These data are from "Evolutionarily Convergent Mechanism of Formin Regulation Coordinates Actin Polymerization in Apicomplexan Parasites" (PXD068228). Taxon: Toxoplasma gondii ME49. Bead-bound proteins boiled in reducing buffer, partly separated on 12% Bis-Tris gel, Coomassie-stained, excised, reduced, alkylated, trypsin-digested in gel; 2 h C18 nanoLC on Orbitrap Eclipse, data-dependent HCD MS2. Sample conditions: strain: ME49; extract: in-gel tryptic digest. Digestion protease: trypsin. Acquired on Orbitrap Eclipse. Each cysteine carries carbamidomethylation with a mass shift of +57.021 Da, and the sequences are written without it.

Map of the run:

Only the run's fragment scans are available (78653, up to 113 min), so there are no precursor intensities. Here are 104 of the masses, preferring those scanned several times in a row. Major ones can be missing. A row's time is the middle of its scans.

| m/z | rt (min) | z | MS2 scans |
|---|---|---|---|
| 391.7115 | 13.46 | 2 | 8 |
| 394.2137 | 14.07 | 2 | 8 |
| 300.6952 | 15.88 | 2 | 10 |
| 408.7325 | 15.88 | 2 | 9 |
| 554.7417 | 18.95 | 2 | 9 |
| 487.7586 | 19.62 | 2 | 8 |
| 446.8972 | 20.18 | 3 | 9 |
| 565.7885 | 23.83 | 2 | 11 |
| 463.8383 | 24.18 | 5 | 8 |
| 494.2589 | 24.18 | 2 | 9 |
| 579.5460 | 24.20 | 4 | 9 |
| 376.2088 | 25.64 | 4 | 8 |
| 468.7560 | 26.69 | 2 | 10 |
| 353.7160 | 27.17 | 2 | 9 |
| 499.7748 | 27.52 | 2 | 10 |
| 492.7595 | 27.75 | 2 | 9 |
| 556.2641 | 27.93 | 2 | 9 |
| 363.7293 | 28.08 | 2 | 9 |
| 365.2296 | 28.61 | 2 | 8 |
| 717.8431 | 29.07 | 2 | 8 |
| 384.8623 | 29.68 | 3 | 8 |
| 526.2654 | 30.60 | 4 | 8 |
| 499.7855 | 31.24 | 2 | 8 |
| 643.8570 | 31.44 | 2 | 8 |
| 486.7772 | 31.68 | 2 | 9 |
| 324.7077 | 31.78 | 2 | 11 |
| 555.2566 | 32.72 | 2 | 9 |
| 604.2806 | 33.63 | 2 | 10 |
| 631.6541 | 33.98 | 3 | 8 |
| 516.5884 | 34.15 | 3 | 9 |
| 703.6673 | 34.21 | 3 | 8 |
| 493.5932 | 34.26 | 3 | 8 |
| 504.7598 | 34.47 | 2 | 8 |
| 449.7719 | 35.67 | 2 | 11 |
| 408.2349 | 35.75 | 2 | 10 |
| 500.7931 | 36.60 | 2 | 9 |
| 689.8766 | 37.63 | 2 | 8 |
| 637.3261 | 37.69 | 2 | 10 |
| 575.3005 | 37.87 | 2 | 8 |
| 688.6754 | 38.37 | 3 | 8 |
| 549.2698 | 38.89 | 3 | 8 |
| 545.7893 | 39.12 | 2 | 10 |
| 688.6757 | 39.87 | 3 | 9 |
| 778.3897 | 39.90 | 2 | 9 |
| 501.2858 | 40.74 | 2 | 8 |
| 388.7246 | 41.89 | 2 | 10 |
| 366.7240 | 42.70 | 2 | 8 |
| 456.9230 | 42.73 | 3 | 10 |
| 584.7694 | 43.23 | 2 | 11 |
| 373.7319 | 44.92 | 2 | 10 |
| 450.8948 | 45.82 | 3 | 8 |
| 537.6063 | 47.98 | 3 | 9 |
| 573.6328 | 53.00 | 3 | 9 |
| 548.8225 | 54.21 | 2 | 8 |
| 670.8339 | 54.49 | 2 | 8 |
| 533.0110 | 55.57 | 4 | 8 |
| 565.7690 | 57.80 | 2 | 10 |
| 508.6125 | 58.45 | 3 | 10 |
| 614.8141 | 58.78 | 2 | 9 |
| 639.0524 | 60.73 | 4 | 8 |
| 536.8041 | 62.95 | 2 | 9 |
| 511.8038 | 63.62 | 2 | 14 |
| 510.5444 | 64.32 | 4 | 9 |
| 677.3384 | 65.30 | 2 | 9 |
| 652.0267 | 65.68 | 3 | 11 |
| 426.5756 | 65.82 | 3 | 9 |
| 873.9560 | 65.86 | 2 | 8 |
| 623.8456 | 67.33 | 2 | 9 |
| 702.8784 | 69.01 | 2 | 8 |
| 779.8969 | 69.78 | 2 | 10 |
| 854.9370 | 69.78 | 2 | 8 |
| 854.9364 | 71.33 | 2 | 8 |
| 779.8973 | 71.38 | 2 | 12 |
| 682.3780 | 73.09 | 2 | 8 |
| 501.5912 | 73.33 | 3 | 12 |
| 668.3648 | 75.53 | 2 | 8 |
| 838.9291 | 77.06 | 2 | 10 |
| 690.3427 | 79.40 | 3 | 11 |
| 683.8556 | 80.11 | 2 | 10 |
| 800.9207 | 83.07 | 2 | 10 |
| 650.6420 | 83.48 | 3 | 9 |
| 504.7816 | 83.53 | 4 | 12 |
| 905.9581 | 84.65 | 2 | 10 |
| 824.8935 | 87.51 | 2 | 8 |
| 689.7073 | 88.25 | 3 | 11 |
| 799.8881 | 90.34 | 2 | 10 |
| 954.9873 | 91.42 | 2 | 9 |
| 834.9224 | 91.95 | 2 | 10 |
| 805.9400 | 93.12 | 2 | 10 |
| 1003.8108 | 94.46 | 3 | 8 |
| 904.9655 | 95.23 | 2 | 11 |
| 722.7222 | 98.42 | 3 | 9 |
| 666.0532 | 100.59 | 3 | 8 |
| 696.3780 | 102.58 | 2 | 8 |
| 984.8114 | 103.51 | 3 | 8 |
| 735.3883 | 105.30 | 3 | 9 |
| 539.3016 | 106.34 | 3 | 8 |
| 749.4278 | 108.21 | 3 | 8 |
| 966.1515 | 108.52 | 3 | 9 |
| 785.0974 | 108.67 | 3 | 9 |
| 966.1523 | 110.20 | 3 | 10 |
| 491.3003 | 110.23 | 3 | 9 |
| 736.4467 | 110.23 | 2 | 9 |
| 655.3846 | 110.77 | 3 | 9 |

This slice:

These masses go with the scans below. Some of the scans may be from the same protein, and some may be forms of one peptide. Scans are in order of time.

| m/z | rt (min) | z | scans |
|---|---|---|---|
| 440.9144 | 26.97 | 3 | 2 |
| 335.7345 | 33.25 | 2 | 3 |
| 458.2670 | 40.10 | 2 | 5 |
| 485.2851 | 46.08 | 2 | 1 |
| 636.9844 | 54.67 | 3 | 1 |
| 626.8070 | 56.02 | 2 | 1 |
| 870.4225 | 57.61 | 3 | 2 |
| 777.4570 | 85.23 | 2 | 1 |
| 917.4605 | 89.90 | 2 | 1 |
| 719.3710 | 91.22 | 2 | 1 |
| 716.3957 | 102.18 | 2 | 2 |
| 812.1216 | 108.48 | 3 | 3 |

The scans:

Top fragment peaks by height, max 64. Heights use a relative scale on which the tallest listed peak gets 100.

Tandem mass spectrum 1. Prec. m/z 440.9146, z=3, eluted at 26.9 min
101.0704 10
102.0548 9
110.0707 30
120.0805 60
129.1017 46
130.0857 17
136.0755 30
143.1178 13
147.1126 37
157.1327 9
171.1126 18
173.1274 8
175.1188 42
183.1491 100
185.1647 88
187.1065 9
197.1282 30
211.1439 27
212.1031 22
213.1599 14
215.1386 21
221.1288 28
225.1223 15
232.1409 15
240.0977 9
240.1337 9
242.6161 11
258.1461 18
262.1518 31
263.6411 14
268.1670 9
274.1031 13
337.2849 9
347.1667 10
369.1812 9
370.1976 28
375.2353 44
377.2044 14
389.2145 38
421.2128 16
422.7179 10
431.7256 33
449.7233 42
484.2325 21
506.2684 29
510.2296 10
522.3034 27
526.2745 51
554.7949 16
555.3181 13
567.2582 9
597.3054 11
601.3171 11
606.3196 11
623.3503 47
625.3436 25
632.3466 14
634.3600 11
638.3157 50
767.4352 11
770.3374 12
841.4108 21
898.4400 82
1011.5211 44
Candidate sequences: {"VLPLGSEVHGGQK": "99%"}
From: tRNA (guanine(26)-N(2))-dimethyltransferase (TGME49_267480, S8EVU0)
Matched peaks: 147.1126 y1 | 389.2145 y4 | 526.2745 y5 | 263.6411 y5^2+ | 625.3436 y6 | 841.4108 y8 | 421.2128 y8^2+ | 898.4400 y9 | 449.7233 y9^2+ | 1011.5211 y10 | 506.2684 y10^2+ | 554.7949 y11^2+ | 370.1976 y11^3+ | 213.1599 b2 | 129.1017 y1-18 | 130.0857 y1-17 | 258.1461 y2-17 | 369.1812 y7-17^2+ | 185.1647 a2 | 268.1670 internal PLG | 274.1031 internal GSE | 101.0704 imm Q | 102.0548 imm E | 110.0707 imm H

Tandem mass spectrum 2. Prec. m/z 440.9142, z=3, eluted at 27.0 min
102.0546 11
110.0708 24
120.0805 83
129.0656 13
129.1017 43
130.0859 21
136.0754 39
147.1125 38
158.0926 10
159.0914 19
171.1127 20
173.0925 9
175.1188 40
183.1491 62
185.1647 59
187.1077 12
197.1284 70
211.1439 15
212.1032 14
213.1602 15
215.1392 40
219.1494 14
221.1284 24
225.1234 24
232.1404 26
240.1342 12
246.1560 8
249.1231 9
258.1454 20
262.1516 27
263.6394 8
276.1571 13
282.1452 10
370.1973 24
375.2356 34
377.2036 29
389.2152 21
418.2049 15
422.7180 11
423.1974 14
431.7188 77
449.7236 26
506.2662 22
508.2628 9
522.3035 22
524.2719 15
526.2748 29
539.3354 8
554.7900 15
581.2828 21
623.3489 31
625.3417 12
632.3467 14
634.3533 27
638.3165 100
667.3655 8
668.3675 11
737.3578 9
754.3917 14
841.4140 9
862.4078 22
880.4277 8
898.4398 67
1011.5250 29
The same precursor as scan 1 and at about the same time. The peaks in common include scan 1's y6, y8, y9, y9^2+, y10, y10^2+, y11^2+ and y11^3+.
Candidate sequences: {"VLPLGSEVHGGQK": "99%"}
From: tRNA (guanine(26)-N(2))-dimethyltransferase (TGME49_267480, S8EVU0)
Matched peaks: 147.1125 y1 | 389.2152 y4 | 526.2748 y5 | 263.6394 y5^2+ | 625.3417 y6 | 754.3917 y7 | 841.4140 y8 | 898.4398 y9 | 449.7236 y9^2+ | 1011.5250 y10 | 506.2662 y10^2+ | 554.7900 y11^2+ | 370.1973 y11^3+ | 213.1602 b2 | 129.1017 y1-18 | 130.0859 y1-17 | 258.1454 y2-17 | 737.3578 y7-17 | 880.4277 y9-18 | 185.1647 a2 | 423.1974 internal EVHG | 102.0546 imm E | 110.0708 imm H

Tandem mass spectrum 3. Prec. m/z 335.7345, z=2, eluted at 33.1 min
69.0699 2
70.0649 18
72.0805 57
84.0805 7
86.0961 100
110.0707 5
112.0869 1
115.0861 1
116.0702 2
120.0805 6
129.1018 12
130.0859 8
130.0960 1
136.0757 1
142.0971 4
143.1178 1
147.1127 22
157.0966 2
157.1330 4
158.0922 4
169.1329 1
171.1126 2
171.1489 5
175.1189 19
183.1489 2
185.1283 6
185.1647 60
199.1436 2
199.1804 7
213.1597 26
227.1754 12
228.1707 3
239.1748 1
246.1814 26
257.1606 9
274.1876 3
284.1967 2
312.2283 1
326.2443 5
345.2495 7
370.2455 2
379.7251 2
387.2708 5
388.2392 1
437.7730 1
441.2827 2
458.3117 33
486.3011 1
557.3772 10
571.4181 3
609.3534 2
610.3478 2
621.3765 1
Candidate sequences: unknown

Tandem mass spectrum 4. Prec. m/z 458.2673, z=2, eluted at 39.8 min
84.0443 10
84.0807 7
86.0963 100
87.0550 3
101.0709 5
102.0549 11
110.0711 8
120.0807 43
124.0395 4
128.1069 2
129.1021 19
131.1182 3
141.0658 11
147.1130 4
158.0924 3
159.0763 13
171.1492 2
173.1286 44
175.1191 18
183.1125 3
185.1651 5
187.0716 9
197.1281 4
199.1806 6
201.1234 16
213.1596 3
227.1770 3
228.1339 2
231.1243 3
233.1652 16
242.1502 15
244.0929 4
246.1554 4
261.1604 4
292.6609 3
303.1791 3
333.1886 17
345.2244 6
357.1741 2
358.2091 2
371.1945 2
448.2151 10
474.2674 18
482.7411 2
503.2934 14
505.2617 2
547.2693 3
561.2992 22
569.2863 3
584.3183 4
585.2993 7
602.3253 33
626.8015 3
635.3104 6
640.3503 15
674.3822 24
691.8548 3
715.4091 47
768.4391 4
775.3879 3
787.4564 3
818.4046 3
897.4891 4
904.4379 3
Candidate sequences: {"GAILLDGTR": "99%"}
From: ABC transporter transmembrane region domain-containing protein (TGME49_305590, A0A125YR82)
Matched peaks: 175.1191 y1 | 333.1886 y3 | 448.2151 y4 | 561.2992 y5 | 674.3822 y6 | 242.1502 b3 | 158.0924 y1-17 | 101.0709 a2 | 86.0963 imm L/I

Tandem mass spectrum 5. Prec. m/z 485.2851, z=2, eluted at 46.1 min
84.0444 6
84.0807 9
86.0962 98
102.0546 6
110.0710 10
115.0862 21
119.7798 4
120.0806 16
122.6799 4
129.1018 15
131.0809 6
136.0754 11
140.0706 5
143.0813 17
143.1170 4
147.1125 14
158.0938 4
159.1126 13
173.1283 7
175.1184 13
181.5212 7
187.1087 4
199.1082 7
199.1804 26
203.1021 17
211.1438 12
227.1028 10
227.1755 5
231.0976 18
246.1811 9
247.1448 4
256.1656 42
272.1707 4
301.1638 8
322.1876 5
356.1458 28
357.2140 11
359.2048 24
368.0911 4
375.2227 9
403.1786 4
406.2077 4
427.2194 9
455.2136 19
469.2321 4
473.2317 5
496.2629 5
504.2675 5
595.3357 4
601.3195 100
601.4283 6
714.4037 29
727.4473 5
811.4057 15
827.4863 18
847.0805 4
Candidate sequences: {"AALLPEEVK": "99%"}
From: tRNA (guanine(26)-N(2))-dimethyltransferase (TGME49_267480, S8EVU0)
Matched peaks: 147.1125 y1 | 246.1811 y2 | 375.2227 y3 | 504.2675 y4 | 601.3195 y5 | 301.1638 y5^2+ | 714.4037 y6 | 827.4863 y7 | 143.0813 b2 | 256.1656 b3 | 129.1018 y1-18 | 357.2140 y3-18 | 115.0862 a2 | 199.1082 internal PE-28 | 199.1804 internal LL-28 | 211.1438 internal LP | 227.1028 internal PE | 227.1755 internal LL | 356.1458 internal PEE | 455.2136 internal PEEV | 469.2321 internal LPEE | 84.0444 imm E-18 | 84.0807 imm K-17 | 86.0962 imm L/I | 102.0546 imm E

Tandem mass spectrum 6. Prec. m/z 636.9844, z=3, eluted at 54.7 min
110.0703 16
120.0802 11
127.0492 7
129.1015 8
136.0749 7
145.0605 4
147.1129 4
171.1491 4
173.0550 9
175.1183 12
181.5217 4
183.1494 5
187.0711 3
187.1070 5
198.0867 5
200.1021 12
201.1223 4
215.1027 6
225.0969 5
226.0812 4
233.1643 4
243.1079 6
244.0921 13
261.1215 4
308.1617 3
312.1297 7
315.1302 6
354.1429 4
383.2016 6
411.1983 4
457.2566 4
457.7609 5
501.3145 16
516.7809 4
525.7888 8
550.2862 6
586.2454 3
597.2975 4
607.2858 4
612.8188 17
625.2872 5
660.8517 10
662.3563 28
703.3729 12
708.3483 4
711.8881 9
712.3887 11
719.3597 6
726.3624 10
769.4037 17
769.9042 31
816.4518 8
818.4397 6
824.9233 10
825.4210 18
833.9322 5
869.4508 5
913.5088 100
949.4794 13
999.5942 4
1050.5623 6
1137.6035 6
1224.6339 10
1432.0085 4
Candidate sequences: {"GDAQDVVSSHPLSDVQVR": "99%"}
From: ABC transporter transmembrane region domain-containing protein (TGME49_305590, A0A125YR82)
Matched peaks: 175.1183 y1 | 501.3145 y4 | 703.3729 y6 | 816.4518 y7 | 913.5088 y8 | 457.2566 y8^2+ | 1050.5623 y9 | 525.7888 y9^2+ | 1137.6035 y10 | 1224.6339 y11 | 612.8188 y11^2+ | 662.3563 y12^2+ | 711.8881 y13^2+ | 769.4037 y14^2+ | 173.0550 b2 | 244.0921 b3 | 586.2454 b6 | 516.7809 y9-18^2+ | 824.9233 y15-17^2+ | 226.0812 b3-18 | 354.1429 b4-18 | 145.0605 a2 | 187.0711 internal DA | 187.1070 internal VS | 200.1021 internal AQ | 201.1223 internal LS | 215.1027 internal DV | 225.0969 internal SH | 312.1297 internal SSH | 315.1302 internal DAQ | 411.1983 internal VSSH | 110.0703 imm H | 457.7609 y8^2+ isotope | 712.3887 y13^2+ isotope | 769.9042 y14^2+ isotope | 825.4210 y15-17^2+ isotope

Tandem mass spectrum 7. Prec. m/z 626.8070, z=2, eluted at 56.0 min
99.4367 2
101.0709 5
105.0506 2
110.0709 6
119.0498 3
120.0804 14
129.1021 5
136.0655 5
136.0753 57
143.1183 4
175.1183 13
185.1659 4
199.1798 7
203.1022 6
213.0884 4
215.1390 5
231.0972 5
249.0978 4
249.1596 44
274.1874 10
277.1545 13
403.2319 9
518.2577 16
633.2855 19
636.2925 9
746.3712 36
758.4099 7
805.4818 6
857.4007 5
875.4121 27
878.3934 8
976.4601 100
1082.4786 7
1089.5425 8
Candidate sequences: {"YLTELDDEVR": "99%"}
From: tRNA (guanine(26)-N(2))-dimethyltransferase (TGME49_267480, S8EVU0)
Matched peaks: 175.1183 y1 | 274.1874 y2 | 403.2319 y3 | 518.2577 y4 | 633.2855 y5 | 746.3712 y6 | 875.4121 y7 | 976.4601 y8 | 1089.5425 y9 | 277.1545 b2 | 857.4007 y7-18 | 249.1596 a2 | 203.1022 internal TE-28 | 213.0884 internal TE-18 | 215.1390 internal LT | 231.0972 internal TE | 136.0753 imm Y

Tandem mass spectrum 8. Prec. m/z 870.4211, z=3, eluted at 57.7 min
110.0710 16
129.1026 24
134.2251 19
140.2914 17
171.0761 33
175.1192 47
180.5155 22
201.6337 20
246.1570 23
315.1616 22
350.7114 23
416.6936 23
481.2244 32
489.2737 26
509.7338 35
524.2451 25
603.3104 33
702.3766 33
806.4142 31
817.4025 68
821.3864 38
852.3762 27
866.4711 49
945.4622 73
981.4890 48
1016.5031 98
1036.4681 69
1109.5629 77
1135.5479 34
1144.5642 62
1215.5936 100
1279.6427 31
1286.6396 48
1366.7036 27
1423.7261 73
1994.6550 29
Candidate sequences: {"VHEGTPAEASGVSTAAQAQDVVEEAR": "99%"}
From: ABC transporter transmembrane region domain-containing protein (TGME49_305590, A0A125YR82)
Matched peaks: 175.1192 y1 | 246.1570 y2 | 603.3104 y5 | 702.3766 y6 | 817.4025 y7 | 945.4622 y8 | 1016.5031 y9 | 1144.5642 y10 | 1215.5936 y11 | 1286.6396 y12 | 524.2451 b5 | 821.3864 b8 | 1036.4681 b11 | 1135.5479 b12 | 481.2244 b10-18^2+ | 509.7338 b11-18^2+ | 110.0710 imm H

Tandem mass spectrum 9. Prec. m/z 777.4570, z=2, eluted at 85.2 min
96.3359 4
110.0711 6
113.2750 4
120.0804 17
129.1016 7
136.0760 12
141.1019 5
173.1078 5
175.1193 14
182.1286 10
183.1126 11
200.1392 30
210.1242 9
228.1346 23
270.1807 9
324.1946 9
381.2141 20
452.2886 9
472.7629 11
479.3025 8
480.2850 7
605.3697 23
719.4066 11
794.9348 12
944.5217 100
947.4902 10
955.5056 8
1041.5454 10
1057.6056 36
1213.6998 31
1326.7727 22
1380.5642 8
Candidate sequences: {"QVIGVLPQNPITFK": "90%"}
From: ABC transporter transmembrane region domain-containing protein (TGME49_305590, A0A125YR82)
Matched peaks: 605.3697 y5 | 719.4066 y6 | 944.5217 y8 | 472.7629 y8^2+ | 1057.6056 y9 | 1213.6998 y11 | 1326.7727 y12 | 228.1346 b2 | 129.1016 y1-18 | 210.1242 b2-18 | 324.1946 b3-17 | 381.2141 b4-17 | 479.3025 b5-18 | 480.2850 b5-17 | 200.1392 a2 | 270.1807 internal VIG | 120.0804 imm F

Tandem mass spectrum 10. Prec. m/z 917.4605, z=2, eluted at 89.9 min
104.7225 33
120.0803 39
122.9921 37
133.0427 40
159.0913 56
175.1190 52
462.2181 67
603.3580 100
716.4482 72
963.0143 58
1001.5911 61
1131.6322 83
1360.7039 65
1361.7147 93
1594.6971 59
Candidate sequences: {"IACETEEDAVIAPFLR": "90%"}
From: ABC transporter transmembrane region domain-containing protein (TGME49_305590, A0A125YR82)
Matched peaks: 175.1190 y1 | 603.3580 y5 | 716.4482 y6 | 1001.5911 y9 | 1360.7039 y12 | 120.0803 imm F | 133.0427 imm C(cam) | 1361.7147 y12 isotope

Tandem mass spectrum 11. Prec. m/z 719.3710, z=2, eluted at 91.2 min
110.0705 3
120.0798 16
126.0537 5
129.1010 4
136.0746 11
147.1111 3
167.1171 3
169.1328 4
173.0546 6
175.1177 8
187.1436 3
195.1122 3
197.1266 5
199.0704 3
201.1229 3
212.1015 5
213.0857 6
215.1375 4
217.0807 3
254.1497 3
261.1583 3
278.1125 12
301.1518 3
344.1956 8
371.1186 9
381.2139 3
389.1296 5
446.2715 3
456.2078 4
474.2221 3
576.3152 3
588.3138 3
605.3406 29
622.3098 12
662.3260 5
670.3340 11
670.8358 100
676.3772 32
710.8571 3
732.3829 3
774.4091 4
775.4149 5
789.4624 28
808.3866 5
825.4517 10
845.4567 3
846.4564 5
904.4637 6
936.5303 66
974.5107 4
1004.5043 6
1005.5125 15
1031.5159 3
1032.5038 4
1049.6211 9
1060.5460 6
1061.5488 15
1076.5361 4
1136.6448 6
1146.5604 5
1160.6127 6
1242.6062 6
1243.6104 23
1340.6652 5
Candidate sequences: {"GDESIFLAPSVFR": "99%"}
From: ABC transporter transmembrane region domain-containing protein (TGME49_305590, A0A125YR82)
Matched peaks: 175.1177 y1 | 605.3406 y5 | 676.3772 y6 | 789.4624 y7 | 936.5303 y8 | 1049.6211 y9 | 1136.6448 y10 | 173.0546 b2 | 389.1296 b4 | 588.3138 y5-17 | 371.1186 b4-18 | 710.8571 p-17^2+ | 120.0798 imm F

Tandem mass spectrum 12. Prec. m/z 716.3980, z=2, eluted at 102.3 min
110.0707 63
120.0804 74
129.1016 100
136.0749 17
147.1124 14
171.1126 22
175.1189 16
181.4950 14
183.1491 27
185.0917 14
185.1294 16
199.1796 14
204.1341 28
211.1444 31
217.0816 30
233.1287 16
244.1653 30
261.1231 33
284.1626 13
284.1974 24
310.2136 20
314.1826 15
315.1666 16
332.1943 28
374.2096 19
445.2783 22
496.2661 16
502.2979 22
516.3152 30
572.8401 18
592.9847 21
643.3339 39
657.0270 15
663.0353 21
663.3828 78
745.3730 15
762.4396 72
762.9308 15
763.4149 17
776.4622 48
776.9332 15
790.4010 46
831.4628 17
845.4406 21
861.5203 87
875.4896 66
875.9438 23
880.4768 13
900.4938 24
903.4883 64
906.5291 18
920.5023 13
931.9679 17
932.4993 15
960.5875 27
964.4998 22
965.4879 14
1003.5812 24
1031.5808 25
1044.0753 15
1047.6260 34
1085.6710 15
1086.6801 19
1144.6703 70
Candidate sequences: {"TDAPSVVVFDILR": "99%"}
From: tRNA (guanine(26)-N(2))-dimethyltransferase (TGME49_267480, S8EVU0)
Matched peaks: 175.1189 y1 | 516.3152 y4 | 663.3828 y5 | 861.5203 y7 | 960.5875 y8 | 1047.6260 y9 | 1144.6703 y10 | 572.8401 y10^2+ | 217.0816 b2 | 284.1626 internal PSV | 445.2783 internal VVVF | 120.0804 imm F

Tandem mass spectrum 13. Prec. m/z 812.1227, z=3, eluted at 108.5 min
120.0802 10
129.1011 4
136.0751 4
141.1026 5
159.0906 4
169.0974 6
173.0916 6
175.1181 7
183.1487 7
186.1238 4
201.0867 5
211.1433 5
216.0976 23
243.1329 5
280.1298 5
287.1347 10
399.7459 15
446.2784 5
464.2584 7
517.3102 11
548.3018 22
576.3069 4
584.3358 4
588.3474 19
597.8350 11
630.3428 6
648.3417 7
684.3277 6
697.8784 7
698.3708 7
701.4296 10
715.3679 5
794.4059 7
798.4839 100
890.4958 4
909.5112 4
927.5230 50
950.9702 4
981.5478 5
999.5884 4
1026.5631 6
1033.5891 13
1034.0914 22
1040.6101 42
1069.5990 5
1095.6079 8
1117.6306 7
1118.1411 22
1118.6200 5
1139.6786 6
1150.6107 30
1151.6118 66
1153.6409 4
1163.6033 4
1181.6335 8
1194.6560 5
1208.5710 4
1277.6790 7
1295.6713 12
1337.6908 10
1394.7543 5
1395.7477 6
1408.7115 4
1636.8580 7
Candidate sequences: {"EAPAPLRFEGLNVLEPLAATGLR": "99%"}
From: tRNA (guanine(26)-N(2))-dimethyltransferase (TGME49_267480, S8EVU0)
Matched peaks: 175.1181 y1 | 446.2784 y4 | 517.3102 y5 | 588.3474 y6 | 701.4296 y7 | 798.4839 y8 | 399.7459 y8^2+ | 927.5230 y9 | 1040.6101 y10 | 1139.6786 y11 | 1033.5891 y19^2+ | 1117.6306 y21^2+ | 201.0867 b2 | 1181.6335 b11 | 1295.6713 b12 | 648.3417 b12^2+ | 1394.7543 b13 | 697.8784 b13^2+ | 1636.8580 b15 | 909.5112 y9-18 | 280.1298 b3-18 | 1277.6790 b12-18 | 173.0916 a2 | 1153.6409 a11 | 141.1026 internal AP-28 | 169.0974 internal AP | 183.1487 internal PL-28 | 211.1433 internal PL | 243.1329 internal LE | 120.0802 imm F | 1034.0914 y19^2+ isotope | 1395.7477 b13 isotope

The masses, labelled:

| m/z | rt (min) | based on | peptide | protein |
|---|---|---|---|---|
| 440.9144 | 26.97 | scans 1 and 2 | VLPLGSEVHGGQK | tRNA (guanine(26)-N(2))-dimethyltransferase (S8EVU0) |
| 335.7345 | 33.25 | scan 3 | unassigned | - |
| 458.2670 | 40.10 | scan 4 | GAILLDGTR | ABC transporter transmembrane region domain-containing protein (A0A125YR82) |
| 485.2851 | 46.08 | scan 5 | AALLPEEVK | tRNA (guanine(26)-N(2))-dimethyltransferase (S8EVU0) |
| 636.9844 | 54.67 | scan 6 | GDAQDVVSSHPLSDVQVR | ABC transporter transmembrane region domain-containing protein (A0A125YR82) |
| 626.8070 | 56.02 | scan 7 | YLTELDDEVR | tRNA (guanine(26)-N(2))-dimethyltransferase (S8EVU0) |
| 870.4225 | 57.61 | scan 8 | VHEGTPAEASGVSTAAQAQDVVEEAR | ABC transporter transmembrane region domain-containing protein (A0A125YR82) |
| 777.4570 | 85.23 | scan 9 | QVIGVLPQNPITFK | ABC transporter transmembrane region domain-containing protein (A0A125YR82) |
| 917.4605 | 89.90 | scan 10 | IACETEEDAVIAPFLR | ABC transporter transmembrane region domain-containing protein (A0A125YR82) |
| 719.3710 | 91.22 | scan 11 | GDESIFLAPSVFR | ABC transporter transmembrane region domain-containing protein (A0A125YR82) |
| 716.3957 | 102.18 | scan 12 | TDAPSVVVFDILR | tRNA (guanine(26)-N(2))-dimethyltransferase (S8EVU0) |
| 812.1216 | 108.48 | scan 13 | EAPAPLRFEGLNVLEPLAATGLR | tRNA (guanine(26)-N(2))-dimethyltransferase (S8EVU0) |

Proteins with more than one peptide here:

- Scans 1, 2, 5, 7, 12 and 13: 5 peptides of tRNA (guanine(26)-N(2))-dimethyltransferase (TGME49_267480, S8EVU0). These scans cover residues 94-116, 120-129, 434-446, 477-485 and 595-607 of its 697 residues.
- Scans 4, 6, 8, 9, 10 and 11: 6 peptides of ABC transporter transmembrane region domain-containing protein (TGME49_305590, A0A125YR82). These scans cover residues 919-944, 1504-1519, 1545-1557, 1594-1602, 1613-1626 and 1724-1741 of its 1883 residues.